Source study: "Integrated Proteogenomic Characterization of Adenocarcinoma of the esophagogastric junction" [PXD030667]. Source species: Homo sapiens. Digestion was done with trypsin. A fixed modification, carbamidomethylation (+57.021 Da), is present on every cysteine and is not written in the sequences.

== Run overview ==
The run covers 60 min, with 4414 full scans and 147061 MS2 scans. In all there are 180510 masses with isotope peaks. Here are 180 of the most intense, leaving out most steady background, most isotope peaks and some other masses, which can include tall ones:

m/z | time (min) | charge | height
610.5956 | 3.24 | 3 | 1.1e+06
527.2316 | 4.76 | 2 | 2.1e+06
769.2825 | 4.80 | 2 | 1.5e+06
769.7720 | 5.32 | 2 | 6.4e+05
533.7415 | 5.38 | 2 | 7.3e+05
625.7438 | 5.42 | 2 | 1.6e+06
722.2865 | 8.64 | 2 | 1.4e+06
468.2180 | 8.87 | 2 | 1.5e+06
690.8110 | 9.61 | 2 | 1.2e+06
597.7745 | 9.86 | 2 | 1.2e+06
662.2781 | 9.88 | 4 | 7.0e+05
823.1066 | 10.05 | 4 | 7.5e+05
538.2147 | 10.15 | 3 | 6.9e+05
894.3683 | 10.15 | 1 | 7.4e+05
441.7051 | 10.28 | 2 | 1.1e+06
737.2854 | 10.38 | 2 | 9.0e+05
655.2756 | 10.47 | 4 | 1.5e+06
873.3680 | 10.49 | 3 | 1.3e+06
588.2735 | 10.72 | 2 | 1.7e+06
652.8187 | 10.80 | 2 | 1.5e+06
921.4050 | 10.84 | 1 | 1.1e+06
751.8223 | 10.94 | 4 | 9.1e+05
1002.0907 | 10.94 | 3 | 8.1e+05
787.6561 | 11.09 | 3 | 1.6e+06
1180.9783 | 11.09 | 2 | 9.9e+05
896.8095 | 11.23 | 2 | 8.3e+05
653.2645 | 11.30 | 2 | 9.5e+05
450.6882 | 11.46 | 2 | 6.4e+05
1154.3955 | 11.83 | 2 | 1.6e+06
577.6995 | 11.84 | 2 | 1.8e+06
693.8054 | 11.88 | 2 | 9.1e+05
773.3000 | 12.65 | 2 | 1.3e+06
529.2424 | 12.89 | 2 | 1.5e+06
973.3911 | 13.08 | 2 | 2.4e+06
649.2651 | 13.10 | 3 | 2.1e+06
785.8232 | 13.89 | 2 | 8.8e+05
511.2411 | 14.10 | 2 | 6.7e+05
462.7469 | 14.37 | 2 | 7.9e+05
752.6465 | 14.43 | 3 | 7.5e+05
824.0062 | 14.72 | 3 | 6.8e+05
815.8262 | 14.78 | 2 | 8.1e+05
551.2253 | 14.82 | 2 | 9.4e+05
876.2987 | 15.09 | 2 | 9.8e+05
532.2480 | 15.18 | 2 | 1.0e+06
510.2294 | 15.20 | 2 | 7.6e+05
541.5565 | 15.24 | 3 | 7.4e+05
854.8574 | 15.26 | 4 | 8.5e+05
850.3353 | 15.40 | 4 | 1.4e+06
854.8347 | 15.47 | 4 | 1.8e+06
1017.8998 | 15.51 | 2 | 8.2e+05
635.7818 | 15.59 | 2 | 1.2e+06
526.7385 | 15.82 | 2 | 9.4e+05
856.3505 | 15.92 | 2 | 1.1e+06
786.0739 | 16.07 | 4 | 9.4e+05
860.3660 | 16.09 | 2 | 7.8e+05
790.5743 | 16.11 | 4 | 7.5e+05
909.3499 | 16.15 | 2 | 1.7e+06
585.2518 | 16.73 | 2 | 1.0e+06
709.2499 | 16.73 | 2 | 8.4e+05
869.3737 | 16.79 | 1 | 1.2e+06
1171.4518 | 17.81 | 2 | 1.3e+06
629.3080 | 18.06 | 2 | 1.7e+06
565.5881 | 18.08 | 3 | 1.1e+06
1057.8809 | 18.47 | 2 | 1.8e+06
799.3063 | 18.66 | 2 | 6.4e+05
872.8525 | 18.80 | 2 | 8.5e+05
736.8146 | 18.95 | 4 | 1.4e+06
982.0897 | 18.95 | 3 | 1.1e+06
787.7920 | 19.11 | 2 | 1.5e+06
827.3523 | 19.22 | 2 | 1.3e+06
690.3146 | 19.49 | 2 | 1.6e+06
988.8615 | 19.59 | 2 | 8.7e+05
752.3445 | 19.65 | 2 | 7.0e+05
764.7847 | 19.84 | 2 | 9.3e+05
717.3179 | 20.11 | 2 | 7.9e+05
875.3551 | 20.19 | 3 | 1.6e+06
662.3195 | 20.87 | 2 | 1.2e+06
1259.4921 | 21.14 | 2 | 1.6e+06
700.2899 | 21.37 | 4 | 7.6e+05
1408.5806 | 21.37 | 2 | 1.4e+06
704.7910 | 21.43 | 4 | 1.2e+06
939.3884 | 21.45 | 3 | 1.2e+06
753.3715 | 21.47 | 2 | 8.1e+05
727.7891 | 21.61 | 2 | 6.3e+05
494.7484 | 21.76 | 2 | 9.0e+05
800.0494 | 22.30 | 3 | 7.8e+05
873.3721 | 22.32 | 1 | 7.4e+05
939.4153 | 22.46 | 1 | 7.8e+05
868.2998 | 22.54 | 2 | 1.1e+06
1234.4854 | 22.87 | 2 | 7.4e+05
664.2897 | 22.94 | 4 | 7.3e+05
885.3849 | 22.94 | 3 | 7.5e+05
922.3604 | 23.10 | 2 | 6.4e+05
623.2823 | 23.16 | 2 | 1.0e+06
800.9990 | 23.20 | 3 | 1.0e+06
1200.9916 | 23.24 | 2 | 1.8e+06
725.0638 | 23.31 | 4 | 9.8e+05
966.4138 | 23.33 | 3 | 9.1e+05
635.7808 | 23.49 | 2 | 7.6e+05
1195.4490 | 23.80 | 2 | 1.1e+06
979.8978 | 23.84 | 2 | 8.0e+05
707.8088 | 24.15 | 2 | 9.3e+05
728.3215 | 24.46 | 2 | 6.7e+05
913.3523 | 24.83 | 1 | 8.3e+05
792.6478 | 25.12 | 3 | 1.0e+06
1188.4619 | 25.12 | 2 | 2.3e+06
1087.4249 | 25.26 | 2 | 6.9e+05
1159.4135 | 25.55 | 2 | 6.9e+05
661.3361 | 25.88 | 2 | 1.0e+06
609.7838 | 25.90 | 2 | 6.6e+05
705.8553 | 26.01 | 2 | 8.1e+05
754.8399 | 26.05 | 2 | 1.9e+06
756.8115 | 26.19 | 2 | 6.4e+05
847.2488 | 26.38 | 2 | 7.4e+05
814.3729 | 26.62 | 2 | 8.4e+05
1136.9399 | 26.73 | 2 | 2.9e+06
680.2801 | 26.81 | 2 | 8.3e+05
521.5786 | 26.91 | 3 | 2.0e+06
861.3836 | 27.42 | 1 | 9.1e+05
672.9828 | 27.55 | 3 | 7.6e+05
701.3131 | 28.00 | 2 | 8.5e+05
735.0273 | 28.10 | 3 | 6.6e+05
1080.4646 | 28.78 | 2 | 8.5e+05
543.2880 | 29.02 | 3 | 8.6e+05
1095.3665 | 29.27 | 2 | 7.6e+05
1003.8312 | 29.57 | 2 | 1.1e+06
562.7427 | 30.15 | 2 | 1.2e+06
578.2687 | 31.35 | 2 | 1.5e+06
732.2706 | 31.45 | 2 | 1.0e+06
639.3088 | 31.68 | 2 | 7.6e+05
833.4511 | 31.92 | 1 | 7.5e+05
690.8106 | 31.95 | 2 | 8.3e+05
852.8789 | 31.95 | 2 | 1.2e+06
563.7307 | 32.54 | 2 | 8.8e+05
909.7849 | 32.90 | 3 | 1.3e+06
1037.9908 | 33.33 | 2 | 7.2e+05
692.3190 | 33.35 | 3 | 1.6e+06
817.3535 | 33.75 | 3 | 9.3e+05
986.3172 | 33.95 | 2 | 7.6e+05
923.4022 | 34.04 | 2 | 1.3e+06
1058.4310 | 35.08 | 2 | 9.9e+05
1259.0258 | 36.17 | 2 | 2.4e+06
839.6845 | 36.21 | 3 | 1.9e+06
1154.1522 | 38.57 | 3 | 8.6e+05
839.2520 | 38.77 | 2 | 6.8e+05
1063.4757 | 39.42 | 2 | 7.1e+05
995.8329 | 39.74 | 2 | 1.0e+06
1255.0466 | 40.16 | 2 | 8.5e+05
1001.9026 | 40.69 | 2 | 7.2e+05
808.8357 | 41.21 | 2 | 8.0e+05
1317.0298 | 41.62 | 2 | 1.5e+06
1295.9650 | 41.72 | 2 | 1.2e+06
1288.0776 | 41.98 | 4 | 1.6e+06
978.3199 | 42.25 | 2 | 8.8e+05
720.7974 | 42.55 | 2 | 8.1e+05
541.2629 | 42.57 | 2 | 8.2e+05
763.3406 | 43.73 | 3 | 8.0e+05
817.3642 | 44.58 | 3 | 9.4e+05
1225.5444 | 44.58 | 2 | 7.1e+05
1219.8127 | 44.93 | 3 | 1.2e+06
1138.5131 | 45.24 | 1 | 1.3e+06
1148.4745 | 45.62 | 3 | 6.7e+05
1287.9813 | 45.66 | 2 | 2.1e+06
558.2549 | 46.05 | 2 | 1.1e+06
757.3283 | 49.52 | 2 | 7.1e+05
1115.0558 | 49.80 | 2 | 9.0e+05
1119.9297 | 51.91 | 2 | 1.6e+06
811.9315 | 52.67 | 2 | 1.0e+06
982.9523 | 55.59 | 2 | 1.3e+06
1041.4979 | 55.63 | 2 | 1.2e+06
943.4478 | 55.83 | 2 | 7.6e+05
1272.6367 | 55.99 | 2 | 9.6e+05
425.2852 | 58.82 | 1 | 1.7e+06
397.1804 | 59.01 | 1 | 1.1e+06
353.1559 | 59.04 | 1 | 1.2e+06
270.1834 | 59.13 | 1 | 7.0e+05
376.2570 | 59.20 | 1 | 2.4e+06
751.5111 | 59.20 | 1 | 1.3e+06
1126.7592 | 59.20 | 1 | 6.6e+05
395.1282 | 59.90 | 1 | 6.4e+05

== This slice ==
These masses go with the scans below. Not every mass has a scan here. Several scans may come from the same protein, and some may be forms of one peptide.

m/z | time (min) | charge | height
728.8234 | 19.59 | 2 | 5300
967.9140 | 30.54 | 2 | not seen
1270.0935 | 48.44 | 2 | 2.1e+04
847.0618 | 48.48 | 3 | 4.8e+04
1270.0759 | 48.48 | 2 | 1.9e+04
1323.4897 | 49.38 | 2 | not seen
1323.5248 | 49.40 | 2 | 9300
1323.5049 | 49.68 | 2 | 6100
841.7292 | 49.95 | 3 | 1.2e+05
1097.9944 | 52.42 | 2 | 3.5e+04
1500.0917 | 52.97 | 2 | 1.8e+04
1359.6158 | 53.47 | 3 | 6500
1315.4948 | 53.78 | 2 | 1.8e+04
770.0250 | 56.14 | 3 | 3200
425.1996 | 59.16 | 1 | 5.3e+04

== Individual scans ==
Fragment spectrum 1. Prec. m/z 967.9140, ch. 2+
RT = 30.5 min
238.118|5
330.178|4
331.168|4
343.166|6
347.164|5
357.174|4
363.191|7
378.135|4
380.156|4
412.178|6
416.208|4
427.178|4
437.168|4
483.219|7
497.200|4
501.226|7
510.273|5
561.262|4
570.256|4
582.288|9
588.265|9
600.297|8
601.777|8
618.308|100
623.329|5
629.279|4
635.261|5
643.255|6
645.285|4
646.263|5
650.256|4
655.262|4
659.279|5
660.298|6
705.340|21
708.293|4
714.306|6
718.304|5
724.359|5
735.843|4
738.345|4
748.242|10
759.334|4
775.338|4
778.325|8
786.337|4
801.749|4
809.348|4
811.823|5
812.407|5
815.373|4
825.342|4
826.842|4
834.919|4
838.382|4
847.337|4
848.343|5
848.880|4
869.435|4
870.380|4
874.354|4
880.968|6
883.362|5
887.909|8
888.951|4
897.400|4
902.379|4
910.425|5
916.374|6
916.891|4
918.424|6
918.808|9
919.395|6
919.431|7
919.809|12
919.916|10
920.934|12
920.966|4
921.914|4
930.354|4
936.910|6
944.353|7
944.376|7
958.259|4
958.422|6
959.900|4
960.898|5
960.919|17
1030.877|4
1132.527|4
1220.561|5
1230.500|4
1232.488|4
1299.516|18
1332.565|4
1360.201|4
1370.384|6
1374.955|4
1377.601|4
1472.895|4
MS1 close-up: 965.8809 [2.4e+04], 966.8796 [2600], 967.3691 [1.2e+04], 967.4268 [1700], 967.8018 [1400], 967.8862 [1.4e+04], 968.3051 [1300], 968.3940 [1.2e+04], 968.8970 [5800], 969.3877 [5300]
Match: SMAHS(ph)PGPVSQASPGTSSAV
ID confidence: moderate
Protein: [F-actin]-monooxygenase MICAL1 (MICAL1, Q8TDZ2), if the peptide is right
Ions assigned: 363.191 (y4), 427.178 (b4), 600.297 (y7-H2O), 618.308 (y7), 650.256 (b13-H2O++), 659.279 (b13++), 705.340 (y8), 748.242 (b7), 778.325 (b16-NH3++), 916.374 (a9), 944.376 (b9), 1132.527 (b12-H3PO4), 1230.500 (b12), 1299.516 (b13-H2O)

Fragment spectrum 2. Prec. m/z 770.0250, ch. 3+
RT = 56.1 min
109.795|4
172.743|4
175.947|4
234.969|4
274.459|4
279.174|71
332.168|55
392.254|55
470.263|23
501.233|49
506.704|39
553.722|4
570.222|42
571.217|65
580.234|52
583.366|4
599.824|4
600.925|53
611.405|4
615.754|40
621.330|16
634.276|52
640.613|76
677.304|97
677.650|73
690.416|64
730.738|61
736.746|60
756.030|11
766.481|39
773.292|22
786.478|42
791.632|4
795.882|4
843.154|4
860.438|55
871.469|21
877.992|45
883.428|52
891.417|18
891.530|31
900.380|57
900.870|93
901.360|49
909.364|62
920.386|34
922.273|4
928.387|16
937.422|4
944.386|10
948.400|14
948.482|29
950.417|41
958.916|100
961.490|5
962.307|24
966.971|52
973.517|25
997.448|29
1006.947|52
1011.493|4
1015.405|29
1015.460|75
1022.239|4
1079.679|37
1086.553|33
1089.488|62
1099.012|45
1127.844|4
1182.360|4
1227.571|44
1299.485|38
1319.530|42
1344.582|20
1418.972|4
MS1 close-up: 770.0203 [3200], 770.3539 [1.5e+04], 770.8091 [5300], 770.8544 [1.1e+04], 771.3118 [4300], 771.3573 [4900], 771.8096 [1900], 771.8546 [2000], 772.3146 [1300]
Match: unknown

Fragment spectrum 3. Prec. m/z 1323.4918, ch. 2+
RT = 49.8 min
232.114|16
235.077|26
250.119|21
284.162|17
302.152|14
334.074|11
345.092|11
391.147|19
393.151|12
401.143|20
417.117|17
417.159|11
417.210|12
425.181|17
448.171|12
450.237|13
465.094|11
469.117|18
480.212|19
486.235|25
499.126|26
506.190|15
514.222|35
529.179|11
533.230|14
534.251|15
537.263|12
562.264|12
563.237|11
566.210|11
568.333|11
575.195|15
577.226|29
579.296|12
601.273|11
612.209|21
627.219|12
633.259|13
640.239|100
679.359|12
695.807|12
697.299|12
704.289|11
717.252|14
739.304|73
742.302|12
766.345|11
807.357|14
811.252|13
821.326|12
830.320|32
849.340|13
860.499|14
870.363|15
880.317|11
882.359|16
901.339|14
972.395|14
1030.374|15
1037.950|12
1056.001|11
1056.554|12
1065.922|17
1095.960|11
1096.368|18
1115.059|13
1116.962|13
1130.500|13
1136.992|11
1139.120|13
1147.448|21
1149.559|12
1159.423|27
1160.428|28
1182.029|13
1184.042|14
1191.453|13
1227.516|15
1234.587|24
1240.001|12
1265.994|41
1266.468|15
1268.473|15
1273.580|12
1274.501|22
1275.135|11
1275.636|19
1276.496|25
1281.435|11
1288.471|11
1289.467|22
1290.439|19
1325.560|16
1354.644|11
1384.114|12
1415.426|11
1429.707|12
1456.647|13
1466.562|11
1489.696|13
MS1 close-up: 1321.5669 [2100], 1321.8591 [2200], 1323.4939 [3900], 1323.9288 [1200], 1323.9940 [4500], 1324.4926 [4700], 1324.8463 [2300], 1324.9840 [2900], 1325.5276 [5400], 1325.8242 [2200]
Match: S(ph)PSM(ox)ISNDSETLEECMVCSDMK
ID confidence: high
Protein: E3 ubiquitin-protein ligase MIB1 (MIB1, Q86YT6)
Ions assigned: 334.074 (b3-H2O), 391.147 (CMV internal), 401.143 (b4-H3PO4), 480.212 (y4), 499.126 (b4), 601.273 (b6-H3PO4), 612.209 (b5), 640.239 (y5), 739.304 (y6), 830.320 (b8-H3PO4), 870.363 (y7), 1030.374 (y8), 1065.922 (y18-NH3++), 1147.448 (b11-H3PO4), 1159.423 (y9), 1160.428 (y9 isotope), 1191.453 (y20++), 1240.001 (y21++), 1274.501 (parent-H3PO4++), 1288.471 (y10)

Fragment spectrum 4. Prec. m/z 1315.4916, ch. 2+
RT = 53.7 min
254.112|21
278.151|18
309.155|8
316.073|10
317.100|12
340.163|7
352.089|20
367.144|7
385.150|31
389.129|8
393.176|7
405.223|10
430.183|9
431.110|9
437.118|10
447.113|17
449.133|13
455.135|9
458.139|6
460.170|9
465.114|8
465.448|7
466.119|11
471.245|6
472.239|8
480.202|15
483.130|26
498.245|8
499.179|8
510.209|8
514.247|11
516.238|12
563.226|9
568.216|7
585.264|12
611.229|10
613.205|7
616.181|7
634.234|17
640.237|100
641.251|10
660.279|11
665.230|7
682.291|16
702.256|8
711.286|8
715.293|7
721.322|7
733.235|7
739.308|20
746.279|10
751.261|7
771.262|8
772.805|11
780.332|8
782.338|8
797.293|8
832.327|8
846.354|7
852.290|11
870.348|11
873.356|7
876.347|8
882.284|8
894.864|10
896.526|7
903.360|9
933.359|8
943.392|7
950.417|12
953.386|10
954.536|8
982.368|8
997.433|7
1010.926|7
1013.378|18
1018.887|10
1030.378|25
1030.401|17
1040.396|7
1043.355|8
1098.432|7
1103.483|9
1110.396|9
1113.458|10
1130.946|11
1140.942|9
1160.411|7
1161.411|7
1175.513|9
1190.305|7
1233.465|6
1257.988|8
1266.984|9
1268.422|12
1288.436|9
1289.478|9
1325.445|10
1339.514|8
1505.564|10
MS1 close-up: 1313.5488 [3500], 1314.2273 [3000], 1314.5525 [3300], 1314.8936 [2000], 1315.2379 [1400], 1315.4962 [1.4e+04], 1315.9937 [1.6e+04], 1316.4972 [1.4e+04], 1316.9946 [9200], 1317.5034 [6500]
Relative to scan 3, this peptide measures about 16.00 Da lighter. Shared peaks include scan 3's y5, y6, y7 and y8. Moved by the same mass: that scan's b4 to 483.130.
Match: S(ph)PSMISNDSETLEECMVCSDMK
ID confidence: high
Next best: SPS(ph)MISNDSETLEECMVCSDMK, very low
Protein: E3 ubiquitin-protein ligase MIB1 (MIB1, Q86YT6)
Ions assigned, taking the likeliest candidate: 254.112 (b3-H3PO4), 278.151 (y2), 352.089 (b3), 385.150 (b4-H3PO4), 393.176 (y3), 455.135 (a4), 465.114 (b4-H2O), 483.130 (b4), 585.264 (b6-H3PO4), 640.237 (y5), 665.230 (b6-H2O), 739.308 (y6), 797.293 (b7), 870.348 (y7), 1030.378 (y8), 1030.401 (b10-H3PO4), 1130.946 (y19-H2O++)

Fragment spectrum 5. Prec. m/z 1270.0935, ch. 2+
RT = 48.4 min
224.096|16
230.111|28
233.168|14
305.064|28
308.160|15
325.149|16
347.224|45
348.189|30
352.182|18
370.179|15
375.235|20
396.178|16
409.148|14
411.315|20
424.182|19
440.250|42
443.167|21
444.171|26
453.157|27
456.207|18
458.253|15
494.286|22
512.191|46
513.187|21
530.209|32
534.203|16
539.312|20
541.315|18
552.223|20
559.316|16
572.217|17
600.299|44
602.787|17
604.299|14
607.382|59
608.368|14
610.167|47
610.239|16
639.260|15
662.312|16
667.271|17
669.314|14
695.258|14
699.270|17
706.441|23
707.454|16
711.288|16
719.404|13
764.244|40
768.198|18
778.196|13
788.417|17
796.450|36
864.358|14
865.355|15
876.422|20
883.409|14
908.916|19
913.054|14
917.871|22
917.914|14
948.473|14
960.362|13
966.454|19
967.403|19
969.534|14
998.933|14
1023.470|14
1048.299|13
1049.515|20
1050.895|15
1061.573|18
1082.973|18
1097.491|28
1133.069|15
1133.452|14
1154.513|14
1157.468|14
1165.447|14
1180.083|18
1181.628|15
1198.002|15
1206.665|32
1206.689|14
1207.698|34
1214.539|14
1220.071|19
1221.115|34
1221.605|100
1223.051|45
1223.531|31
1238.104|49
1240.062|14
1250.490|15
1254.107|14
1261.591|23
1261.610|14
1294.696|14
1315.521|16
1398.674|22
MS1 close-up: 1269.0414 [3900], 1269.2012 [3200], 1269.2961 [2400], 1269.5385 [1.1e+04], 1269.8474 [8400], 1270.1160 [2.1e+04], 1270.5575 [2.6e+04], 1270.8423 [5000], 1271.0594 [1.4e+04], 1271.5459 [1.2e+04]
Match: SM(ox)AHS(ph)PGPVSQASPGTSSAVLFLSK
ID confidence: low
Next best: S(ph)M(ox)AHSPGPVSQASPGTSSAVLFLSK, low
Protein: [F-actin]-monooxygenase MICAL1 (MICAL1, Q8TDZ2)
Ions assigned, taking the likeliest candidate: 347.224 (y3), 348.189 (FLS internal), 443.167 (b4), 512.191 (b5-H3PO4), 607.382 (y5), 610.167 (b5), 667.271 (b13++), 706.441 (y6), 764.244 (b7), 917.914 (b20-H3PO4++), 960.362 (b9), 1023.470 (b21++), 1206.665 (y12), 1221.115 (parent-H3PO4++), 1238.104 (parent-CH4SO++), 1261.591 (parent-NH3++), 1315.521 (b13-H2O)

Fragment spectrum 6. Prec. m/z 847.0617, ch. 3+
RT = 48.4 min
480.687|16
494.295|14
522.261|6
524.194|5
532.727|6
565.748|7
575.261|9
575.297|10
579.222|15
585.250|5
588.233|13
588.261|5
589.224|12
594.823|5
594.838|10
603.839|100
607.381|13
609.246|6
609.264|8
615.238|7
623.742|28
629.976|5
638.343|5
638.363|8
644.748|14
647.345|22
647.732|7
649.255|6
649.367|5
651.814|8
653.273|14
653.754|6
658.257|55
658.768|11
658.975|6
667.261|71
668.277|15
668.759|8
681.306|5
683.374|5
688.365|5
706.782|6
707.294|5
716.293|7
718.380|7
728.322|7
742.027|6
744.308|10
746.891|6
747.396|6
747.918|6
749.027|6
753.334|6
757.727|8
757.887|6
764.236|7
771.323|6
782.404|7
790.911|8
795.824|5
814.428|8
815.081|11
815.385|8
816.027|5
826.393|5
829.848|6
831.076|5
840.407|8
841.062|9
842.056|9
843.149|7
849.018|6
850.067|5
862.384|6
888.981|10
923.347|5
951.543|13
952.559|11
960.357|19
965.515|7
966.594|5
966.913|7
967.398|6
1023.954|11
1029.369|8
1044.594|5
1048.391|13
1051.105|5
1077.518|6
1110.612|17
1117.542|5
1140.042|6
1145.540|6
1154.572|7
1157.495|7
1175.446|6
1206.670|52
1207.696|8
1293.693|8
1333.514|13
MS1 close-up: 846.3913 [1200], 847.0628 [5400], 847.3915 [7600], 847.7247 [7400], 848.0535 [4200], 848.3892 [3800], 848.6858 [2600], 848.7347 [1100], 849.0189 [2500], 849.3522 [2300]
Match: SM(ox)AHS(ph)PGPVSQASPGTSSAVLFLSK
ID confidence: moderate
Next best: S(ph)M(ox)AHSPGPVSQASPGTSSAVLFLSK, very low
Protein: [F-actin]-monooxygenase MICAL1 (MICAL1, Q8TDZ2)
Ions assigned, taking the likeliest candidate: 480.687 (b9++), 494.295 (y4), 524.194 (b10++), 579.222 (b11-H2O++), 588.233 (b11++), 594.838 (y12-H2O++), 603.839 (y12++), 607.381 (y5), 609.246 (b6-H3PO4), 615.238 (b12-NH3++), 623.742 (b12++), 638.343 (y13-H2O++), 647.345 (y13++), 658.257 (b13-H2O++), 667.261 (b13++), 706.782 (b14-H2O++), 744.308 (b15++), 746.891 (y15++), 747.396 (y15++ isotope), 764.236 (b7), 841.062 (parent-H2O+++), 862.384 (b9-H3PO4), 951.543 (y9), 960.357 (b9), 965.515 (y20++), 966.913 (b20++), 1029.369 (b10-H2O), 1117.542 (y22++), 1175.446 (b11), 1206.670 (y12), 1293.693 (y13), 1333.514 (b13)

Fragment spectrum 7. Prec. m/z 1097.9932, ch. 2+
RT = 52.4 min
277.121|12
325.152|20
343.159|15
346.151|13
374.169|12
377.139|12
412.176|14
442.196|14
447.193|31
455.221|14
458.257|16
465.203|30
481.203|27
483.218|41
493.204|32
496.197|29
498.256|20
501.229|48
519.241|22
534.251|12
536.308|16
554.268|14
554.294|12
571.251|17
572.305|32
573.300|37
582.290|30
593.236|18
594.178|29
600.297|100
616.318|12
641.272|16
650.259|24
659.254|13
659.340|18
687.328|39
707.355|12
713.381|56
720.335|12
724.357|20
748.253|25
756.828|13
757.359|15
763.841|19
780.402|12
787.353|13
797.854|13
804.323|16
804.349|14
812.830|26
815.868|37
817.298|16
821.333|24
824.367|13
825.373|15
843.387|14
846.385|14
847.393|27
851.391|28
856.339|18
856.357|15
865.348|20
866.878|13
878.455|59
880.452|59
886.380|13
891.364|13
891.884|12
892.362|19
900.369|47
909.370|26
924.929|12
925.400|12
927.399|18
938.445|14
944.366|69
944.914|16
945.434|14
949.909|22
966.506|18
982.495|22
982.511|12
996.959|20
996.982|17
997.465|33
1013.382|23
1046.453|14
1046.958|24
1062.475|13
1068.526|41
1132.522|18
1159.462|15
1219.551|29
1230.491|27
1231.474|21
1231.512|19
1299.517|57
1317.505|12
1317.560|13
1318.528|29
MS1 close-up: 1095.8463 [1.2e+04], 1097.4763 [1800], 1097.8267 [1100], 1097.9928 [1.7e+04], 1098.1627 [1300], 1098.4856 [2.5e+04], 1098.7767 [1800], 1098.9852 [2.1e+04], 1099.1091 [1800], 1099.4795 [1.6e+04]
Match: SMAHS(ph)PGPVSQASPGTSSAVLF
ID confidence: moderate
Next best: S(ph)MAHSPGPVSQASPGTSSAVLF, very low
Protein: [F-actin]-monooxygenase MICAL1 (MICAL1, Q8TDZ2)
Ions assigned, taking the likeliest candidate: 343.159 (SPGT internal), 496.197 (b5-H3PO4), 501.229 (PGTSSA internal), 536.308 (y5), 594.178 (b5), 650.259 (b7-H3PO4), 687.328 (b15-H3PO4++), 748.253 (b7), 821.333 (b17-H2O++), 846.385 (b9-H3PO4), 865.348 (b18-NH3++), 878.455 (y9), 900.369 (b19-H2O++), 909.370 (b19++), 944.366 (b9), 944.914 (y19-NH3++), 949.909 (b20-H2O++), 1013.382 (b10-H2O), 1132.522 (b12-H3PO4), 1159.462 (b11), 1219.551 (b13-H3PO4), 1230.491 (b12), 1299.517 (b13-H2O), 1317.505 (b13)

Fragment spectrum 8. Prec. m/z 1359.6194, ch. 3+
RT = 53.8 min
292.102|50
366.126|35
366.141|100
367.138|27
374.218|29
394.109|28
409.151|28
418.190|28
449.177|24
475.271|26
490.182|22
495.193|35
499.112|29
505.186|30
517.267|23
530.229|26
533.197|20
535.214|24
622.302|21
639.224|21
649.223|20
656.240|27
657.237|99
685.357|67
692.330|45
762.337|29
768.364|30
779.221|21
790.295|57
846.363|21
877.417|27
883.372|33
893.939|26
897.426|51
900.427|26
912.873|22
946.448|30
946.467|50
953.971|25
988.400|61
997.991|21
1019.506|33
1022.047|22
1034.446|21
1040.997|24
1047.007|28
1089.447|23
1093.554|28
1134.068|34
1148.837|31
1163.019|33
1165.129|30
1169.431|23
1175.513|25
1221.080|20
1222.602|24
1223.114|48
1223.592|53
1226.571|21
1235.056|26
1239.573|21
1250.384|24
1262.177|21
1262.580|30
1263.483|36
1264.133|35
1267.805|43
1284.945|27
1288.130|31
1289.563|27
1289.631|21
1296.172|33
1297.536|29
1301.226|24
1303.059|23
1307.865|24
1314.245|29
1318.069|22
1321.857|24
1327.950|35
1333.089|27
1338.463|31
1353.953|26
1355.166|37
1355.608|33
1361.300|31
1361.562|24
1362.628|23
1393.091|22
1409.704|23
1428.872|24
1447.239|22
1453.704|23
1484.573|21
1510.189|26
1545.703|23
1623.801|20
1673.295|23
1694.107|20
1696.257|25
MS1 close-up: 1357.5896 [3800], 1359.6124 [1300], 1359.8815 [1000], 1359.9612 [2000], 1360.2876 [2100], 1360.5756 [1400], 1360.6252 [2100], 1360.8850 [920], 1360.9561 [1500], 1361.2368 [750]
Match: GPES(ph)PELPTPSENSMPPGLSTPTASQEGAGPVPDPSQPTR
ID confidence: low
Protein: [F-actin]-monooxygenase MICAL1 (MICAL1, Q8TDZ2), if the peptide is right
Ions assigned: 685.357 (y6), 692.330 (b7-H3PO4), 768.364 (y15++), 790.295 (b7), 897.426 (y8), 946.467 (y19++), 988.400 (b9), 1093.554 (y10), 1222.602 (y25++), 1223.114 (y25++ isotope), 1288.130 (y26++), 1353.953 (parent-NH3+++), 1484.573 (b14-H2O)

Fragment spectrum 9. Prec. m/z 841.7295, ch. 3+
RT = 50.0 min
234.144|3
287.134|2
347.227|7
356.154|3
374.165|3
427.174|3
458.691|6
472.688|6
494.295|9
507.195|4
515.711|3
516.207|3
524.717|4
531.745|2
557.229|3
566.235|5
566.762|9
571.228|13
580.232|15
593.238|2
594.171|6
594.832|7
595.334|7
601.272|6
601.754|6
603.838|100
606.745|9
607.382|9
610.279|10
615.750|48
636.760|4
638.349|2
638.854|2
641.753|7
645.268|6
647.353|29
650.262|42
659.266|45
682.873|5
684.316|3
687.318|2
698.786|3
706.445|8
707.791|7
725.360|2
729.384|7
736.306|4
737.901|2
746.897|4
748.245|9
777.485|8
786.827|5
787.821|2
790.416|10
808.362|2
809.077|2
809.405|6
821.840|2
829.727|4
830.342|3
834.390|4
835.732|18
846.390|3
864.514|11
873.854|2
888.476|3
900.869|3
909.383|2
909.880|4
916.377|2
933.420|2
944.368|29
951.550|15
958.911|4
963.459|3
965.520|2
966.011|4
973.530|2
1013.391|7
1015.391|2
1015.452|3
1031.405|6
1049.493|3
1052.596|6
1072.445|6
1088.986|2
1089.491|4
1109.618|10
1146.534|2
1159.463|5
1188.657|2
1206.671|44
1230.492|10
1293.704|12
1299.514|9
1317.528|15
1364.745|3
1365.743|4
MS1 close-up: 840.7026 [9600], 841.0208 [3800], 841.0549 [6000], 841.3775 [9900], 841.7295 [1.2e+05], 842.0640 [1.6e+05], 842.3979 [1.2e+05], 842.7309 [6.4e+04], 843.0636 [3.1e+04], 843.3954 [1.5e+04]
Match: SMAHS(ph)PGPVSQASPGTSSAVLFLSK
ID confidence: very high
Protein: [F-actin]-monooxygenase MICAL1 (MICAL1, Q8TDZ2)
Ions assigned: 234.144 (y2), 287.134 (SQA internal), 347.227 (y3), 374.165 (b8-H3PO4++), 427.174 (b4), 472.688 (b9++), 494.295 (y4), 507.195 (b10-H2O++), 516.207 (b10++), 566.762 (b12-H3PO4++), 571.228 (b11-H2O++), 580.232 (b11++), 594.171 (b5), 594.832 (y12-H2O++), 595.334 (y12-H2O++ isotope), 603.838 (y12++), 606.745 (b12-H2O++), 607.382 (y5), 610.279 (b13-H3PO4++), 615.750 (b12++), 638.349 (y13-H2O++), 638.854 (y13-H2O++ isotope), 647.353 (y13++), 650.262 (b7-H3PO4), 659.266 (b13++), 682.873 (y14++), 687.318 (b15-H3PO4++), 698.786 (b14-H2O++), 706.445 (y6), 707.791 (b14++), 736.306 (b15++), 737.901 (y15-H2O++), 746.897 (y15++), 748.245 (b7), 777.485 (y7), 786.827 (b16++), 790.416 (y16++), 809.077 (parent-H3PO4+++), 809.405 (parent-H3PO4+++ isotope), 821.840 (b17-NH3++), 830.342 (b17++), 835.732 (parent-H2O+++), 846.390 (b9-H3PO4), 864.514 (y8), 873.854 (b18++), 888.476 (y18++), 900.869 (b19-NH3++), 909.383 (b19++), 909.880 (b19++ isotope), 916.377 (a9), 933.420 (b10-H3PO4), 944.368 (b9), 951.550 (y9), 958.911 (b20++), 965.520 (y20++), 1013.391 (b10-H2O), 1015.452 (b21++), 1031.405 (b10), 1052.596 (y10), 1088.986 (b22++), 1089.491 (b22++ isotope), 1109.618 (y11), 1159.463 (b11), 1188.657 (y12-H2O), 1206.671 (y12), 1230.492 (b12), 1293.704 (y13), 1299.514 (b13-H2O), 1317.528 (b13), 1364.745 (y14), 1365.743 (y14 isotope)

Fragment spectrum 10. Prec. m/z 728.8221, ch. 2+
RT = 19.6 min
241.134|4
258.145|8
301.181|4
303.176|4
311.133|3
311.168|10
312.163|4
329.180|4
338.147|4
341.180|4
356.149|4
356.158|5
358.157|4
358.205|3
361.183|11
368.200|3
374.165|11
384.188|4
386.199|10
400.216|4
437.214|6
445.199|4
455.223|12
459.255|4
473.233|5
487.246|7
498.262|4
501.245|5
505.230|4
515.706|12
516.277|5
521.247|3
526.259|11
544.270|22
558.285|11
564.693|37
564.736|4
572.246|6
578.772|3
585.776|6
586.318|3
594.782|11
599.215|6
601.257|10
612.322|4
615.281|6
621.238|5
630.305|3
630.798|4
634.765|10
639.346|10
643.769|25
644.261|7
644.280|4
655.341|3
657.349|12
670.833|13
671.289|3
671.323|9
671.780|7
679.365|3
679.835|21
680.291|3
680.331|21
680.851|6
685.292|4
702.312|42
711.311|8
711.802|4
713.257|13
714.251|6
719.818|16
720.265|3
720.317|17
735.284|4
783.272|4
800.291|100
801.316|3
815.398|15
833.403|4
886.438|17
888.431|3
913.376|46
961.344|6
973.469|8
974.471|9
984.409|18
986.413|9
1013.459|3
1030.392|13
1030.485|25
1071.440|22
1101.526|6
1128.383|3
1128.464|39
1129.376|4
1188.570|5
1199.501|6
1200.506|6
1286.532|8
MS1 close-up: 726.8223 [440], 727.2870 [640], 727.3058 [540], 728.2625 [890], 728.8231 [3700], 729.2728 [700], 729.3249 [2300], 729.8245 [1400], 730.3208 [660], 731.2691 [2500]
Match: VASAGSAISNAS(ph)GER
ID confidence: very high
Protein: E3 ubiquitin-protein ligase MIB1 (MIB1, Q86YT6)
Ions assigned: 258.145 (b3), 311.168 (b4-H2O), 329.180 (b4), 358.205 (a5), 361.183 (y3), 386.199 (b5), 455.223 (b6-H2O), 473.233 (b6), 501.245 (y5-H3PO4), 516.277 (a7), 526.259 (b7-H2O), 544.270 (b7), 564.736 (y11++), 594.782 (y13-H3PO4++), 599.215 (y5), 615.281 (y6-H3PO4), 630.305 (y14-H3PO4++), 634.765 (y13-H2O++), 639.346 (b8-H2O), 643.769 (y13++), 657.349 (b8), 679.835 (parent-H3PO4++), 680.331 (parent-H3PO4++ isotope), 702.312 (y7-H3PO4), 713.257 (y6), 719.818 (parent-H2O++), 720.317 (parent-H2O++ isotope), 800.291 (y7), 815.398 (y8-H3PO4), 886.438 (y9-H3PO4), 913.376 (y8), 973.469 (y10-H3PO4), 974.471 (y10-H3PO4 isotope), 984.409 (y9), 1030.485 (y11-H3PO4), 1071.440 (y10), 1101.526 (y12-H3PO4), 1128.464 (y11), 1199.501 (y12), 1200.506 (y12 isotope), 1286.532 (y13)

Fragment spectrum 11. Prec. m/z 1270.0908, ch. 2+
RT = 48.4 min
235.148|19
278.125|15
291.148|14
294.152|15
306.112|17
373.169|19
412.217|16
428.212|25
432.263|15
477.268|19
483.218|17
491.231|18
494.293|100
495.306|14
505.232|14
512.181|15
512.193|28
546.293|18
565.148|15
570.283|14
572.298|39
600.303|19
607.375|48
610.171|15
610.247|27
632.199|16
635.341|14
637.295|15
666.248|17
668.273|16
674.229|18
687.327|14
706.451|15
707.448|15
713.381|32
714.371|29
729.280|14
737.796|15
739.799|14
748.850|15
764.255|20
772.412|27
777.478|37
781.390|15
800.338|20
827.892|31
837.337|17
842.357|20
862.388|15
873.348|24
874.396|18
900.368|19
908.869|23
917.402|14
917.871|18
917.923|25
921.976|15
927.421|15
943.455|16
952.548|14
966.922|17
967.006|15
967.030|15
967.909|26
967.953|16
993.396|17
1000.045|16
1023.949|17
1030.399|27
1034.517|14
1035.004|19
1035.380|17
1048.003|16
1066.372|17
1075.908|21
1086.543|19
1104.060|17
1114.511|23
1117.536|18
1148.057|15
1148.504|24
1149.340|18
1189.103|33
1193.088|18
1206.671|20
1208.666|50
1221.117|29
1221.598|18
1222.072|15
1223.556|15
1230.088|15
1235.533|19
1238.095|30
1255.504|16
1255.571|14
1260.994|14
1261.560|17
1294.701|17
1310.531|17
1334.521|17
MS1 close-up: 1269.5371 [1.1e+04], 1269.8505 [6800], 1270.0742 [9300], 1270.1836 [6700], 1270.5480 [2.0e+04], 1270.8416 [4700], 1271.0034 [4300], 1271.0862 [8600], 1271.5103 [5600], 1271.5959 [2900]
Match: S(ph)M(ox)AHSPGPVSQASPGTSSAVLFLSK
ID confidence: low
Next best: SM(ox)AHS(ph)PGPVSQASPGTSSAVLFLSK, low
Protein: [F-actin]-monooxygenase MICAL1 (MICAL1, Q8TDZ2)
Ions assigned, taking the likeliest candidate: 412.217 (PVSQ internal), 477.268 (y4-NH3), 494.293 (y4), 512.193 (b5-H3PO4), 607.375 (y5), 610.171 (b5), 706.451 (y6), 764.255 (b7), 777.478 (y7), 862.388 (b9-H3PO4), 873.348 (b18-NH3++), 908.869 (b19-NH3++), 917.923 (b20-H3PO4++), 966.922 (b20++), 1000.045 (y21-H2O++), 1048.003 (b22-H3PO4++), 1104.060 (y23-H2O++), 1148.057 (b24-H3PO4++), 1148.504 (b12-H3PO4), 1206.671 (y12), 1221.117 (parent-H3PO4++), 1235.533 (b13-H3PO4), 1238.095 (parent-CH4SO++), 1261.560 (parent-NH3++)

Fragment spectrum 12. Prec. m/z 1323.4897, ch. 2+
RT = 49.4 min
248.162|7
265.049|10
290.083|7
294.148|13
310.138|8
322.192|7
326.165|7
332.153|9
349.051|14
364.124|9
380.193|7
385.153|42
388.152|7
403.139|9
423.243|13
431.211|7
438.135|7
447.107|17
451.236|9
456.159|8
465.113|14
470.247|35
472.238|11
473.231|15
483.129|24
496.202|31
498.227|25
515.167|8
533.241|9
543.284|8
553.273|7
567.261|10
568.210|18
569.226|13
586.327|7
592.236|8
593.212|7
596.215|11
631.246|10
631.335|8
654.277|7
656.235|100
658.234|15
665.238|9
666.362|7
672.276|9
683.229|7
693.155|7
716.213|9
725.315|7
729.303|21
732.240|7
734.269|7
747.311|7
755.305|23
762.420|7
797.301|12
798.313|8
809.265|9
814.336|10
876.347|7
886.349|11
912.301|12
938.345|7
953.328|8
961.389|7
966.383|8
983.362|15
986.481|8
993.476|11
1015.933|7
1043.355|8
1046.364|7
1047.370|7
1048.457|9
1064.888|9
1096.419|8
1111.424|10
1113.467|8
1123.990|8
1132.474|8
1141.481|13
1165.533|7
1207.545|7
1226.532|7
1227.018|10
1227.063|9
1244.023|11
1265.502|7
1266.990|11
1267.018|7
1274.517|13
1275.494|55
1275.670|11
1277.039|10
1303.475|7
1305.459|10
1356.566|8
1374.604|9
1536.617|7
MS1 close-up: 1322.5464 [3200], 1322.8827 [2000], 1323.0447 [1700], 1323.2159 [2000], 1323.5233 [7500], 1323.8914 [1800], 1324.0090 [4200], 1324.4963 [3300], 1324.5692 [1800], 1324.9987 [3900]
Relative to scan 4, the neutral mass is about 16.00 Da heavier. The peaks in common include scan 4's b4 and b7. Shifted by that mass: that scan's y2 to 294.148, y5 to 656.235, y6 to 755.305, y7 to 886.349, y8 to 1046.364.
Match: S(ph)PSMISNDSETLEECMVCSDM(ox)K
ID confidence: high
Protein: E3 ubiquitin-protein ligase MIB1 (MIB1, Q86YT6)
Ions assigned: 294.148 (y2), 385.153 (b4-H3PO4), 431.211 (SETL internal), 465.113 (b4-H2O), 483.129 (b4), 496.202 (y4), 592.236 (y5-CH4SO), 596.215 (b5), 656.235 (y5), 665.238 (b6-H2O), 755.305 (y6), 797.301 (b7), 814.336 (b8-H3PO4), 886.349 (y7), 912.301 (b8), 1046.364 (y8), 1047.370 (y8 isotope), 1111.424 (y9-CH4SO), 1274.517 (parent-H3PO4++)

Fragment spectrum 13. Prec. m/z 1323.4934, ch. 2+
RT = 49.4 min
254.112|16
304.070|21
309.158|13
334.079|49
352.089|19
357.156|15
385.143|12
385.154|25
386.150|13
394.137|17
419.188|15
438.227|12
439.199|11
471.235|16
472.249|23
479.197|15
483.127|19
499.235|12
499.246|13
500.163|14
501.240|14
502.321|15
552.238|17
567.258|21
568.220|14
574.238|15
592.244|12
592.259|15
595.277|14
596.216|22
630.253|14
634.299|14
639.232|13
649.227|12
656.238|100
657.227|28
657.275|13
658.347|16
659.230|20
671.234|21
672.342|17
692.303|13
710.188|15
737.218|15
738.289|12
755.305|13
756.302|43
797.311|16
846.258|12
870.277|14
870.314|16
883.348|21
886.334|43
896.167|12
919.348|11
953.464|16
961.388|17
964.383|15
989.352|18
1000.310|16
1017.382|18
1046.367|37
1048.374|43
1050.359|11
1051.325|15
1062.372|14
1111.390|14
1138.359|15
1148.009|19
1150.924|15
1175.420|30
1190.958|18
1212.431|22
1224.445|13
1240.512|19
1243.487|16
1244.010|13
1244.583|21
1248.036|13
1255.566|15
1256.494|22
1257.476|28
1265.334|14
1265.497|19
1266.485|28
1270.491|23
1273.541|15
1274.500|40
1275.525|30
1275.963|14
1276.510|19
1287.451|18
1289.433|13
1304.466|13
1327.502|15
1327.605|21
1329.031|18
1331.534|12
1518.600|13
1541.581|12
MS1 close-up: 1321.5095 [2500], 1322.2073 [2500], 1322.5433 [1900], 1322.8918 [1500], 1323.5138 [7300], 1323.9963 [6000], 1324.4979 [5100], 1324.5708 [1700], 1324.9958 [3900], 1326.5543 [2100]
Same precursor as scan 12 and at about the same time. Recurring here: scan 12's b4, b5, y5, y6, y7 and y8.
Match: S(ph)PSMISNDSETLEECMVCSDM(ox)K
ID confidence: high
Protein: E3 ubiquitin-protein ligase MIB1 (MIB1, Q86YT6)
Ions assigned: 254.112 (b3-H3PO4), 334.079 (b3-H2O), 352.089 (b3), 385.154 (b4-H3PO4), 483.127 (b4), 568.220 (a5), 596.216 (b5), 656.238 (y5), 738.289 (y6-NH3), 755.305 (y6), 886.334 (y7), 1017.382 (y17-NH3++), 1046.367 (y8), 1175.420 (y9), 1212.431 (b11-NH3), 1274.500 (parent-H3PO4++), 1287.451 (y10-NH3), 1304.466 (y10), 1518.600 (y12)

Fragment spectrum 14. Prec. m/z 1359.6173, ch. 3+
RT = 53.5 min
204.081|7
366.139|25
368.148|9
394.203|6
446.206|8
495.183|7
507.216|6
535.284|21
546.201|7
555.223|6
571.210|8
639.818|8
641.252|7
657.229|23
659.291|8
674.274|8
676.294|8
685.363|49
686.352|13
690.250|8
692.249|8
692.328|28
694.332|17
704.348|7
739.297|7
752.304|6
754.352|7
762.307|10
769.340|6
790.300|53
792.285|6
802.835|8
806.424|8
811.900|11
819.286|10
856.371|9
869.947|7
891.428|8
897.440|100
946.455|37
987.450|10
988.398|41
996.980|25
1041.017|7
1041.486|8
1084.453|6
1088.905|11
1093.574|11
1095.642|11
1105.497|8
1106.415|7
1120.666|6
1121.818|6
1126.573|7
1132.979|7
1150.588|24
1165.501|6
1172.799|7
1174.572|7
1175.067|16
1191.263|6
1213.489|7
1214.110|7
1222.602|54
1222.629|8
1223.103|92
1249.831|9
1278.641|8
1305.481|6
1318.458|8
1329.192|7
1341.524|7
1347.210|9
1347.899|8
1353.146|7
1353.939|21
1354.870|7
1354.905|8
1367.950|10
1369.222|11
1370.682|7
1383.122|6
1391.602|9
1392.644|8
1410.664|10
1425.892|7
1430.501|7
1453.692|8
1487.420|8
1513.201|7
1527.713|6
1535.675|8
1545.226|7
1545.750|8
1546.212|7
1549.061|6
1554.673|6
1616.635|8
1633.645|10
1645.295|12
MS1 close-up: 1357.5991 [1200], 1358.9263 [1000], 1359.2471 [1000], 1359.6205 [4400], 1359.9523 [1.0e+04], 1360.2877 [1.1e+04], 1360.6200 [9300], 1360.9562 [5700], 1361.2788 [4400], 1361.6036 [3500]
Match: GPES(ph)PELPTPSENSMPPGLSTPTASQEGAGPVPDPSQPTR
ID confidence: high
Protein: [F-actin]-monooxygenase MICAL1 (MICAL1, Q8TDZ2)
Ions assigned: 639.818 (y13++), 685.363 (y6), 692.328 (b7-H3PO4), 704.348 (y14++), 762.307 (a7), 790.300 (b7), 811.900 (y16++), 897.440 (y8), 946.455 (y19++), 988.398 (b9), 996.980 (y20++), 1093.574 (y10), 1150.588 (y11), 1222.602 (y25++), 1223.103 (y25++ isotope), 1278.641 (y13), 1353.939 (parent-NH3+++), 1535.675 (b15-H3PO4), 1545.226 (y31++), 1616.635 (b15-NH3), 1633.645 (b15)

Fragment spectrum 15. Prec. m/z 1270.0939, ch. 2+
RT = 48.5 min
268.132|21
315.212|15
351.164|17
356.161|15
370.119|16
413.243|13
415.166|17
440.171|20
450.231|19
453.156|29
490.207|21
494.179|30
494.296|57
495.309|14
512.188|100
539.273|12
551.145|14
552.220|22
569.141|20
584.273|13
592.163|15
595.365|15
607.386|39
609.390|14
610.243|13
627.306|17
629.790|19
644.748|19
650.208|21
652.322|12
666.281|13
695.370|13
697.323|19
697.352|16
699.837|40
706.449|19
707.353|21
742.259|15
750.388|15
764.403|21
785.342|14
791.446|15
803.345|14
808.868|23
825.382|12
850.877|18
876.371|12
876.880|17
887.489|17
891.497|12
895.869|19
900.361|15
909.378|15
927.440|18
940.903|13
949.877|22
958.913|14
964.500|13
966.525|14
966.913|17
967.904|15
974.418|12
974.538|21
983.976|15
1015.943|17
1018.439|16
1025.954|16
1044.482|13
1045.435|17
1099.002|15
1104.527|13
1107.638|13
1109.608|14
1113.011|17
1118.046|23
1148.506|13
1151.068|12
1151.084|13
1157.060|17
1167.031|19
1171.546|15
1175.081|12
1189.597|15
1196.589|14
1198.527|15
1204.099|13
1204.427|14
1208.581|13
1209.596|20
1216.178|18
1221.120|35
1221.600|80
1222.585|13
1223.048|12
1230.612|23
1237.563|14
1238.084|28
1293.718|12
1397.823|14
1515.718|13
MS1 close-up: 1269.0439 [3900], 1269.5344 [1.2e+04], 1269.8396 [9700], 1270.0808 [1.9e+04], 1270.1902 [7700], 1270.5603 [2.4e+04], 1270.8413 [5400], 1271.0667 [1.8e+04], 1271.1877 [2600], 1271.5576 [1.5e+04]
Compared with scan 9, this peptide measures about 16.01 Da heavier. Recurring here: scan 9's y4, y5, y6, y11 and y13. Shifted by that mass, divided by the ion's charge: scan 9's b20++ to 966.913.
Match: S(ph)M(ox)AHSPGPVSQASPGTSSAVLFLSK
ID confidence: high
Protein: [F-actin]-monooxygenase MICAL1 (MICAL1, Q8TDZ2)
Ions assigned: 494.296 (y4), 512.188 (b5-H3PO4), 592.163 (b5-H2O), 607.386 (y5), 706.449 (y6), 966.913 (b20++), 1104.527 (b23-H3PO4++), 1109.608 (y11), 1148.506 (b12-H3PO4), 1221.120 (parent-H3PO4++), 1293.718 (y13)

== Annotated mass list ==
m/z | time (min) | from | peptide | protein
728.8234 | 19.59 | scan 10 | VASAGSAISNAS(ph)GER | MIB1
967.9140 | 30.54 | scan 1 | SMAHS(ph)PGPVSQASPGTSSAV (uncertain) | MICAL1, if the peptide is right
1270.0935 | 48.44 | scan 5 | SM(ox)AHS(ph)PGPVSQASPGTSSAVLFLSK (site uncertain) | MICAL1
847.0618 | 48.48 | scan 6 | SM(ox)AHS(ph)PGPVSQASPGTSSAVLFLSK (site uncertain) | MICAL1
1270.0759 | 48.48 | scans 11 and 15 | S(ph)M(ox)AHSPGPVSQASPGTSSAVLFLSK | MICAL1
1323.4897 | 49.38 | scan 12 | S(ph)PSMISNDSETLEECMVCSDM(ox)K | MIB1
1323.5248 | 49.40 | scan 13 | S(ph)PSMISNDSETLEECMVCSDM(ox)K | MIB1
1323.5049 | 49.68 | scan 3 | S(ph)PSM(ox)ISNDSETLEECMVCSDMK | MIB1
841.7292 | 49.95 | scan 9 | SMAHS(ph)PGPVSQASPGTSSAVLFLSK | MICAL1
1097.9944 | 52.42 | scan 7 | SMAHS(ph)PGPVSQASPGTSSAVLF (site uncertain) | MICAL1
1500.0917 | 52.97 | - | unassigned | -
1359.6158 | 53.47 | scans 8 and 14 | GPES(ph)PELPTPSENSMPPGLSTPTASQEGAGPVPDPSQPTR | MICAL1
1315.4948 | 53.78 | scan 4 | S(ph)PSMISNDSETLEECMVCSDMK (site uncertain) | MIB1
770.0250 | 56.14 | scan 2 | unassigned | -
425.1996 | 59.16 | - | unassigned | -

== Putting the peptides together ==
- Scans 3, 4, 10, 12 and 13: 2 peptides of E3 ubiquitin-protein ligase MIB1 (MIB1, Q86YT6). These scans cover residues 400-414 and 805-826 of its 1006 residues.
- Scans 5, 6, 7, 9, 11, 14 and 15: 3 peptides of [F-actin]-monooxygenase MICAL1 (MICAL1, Q8TDZ2). These scans cover residues 613-637 and 764-803 of its 1067 residues. Scans 1 and 8 may belong here too.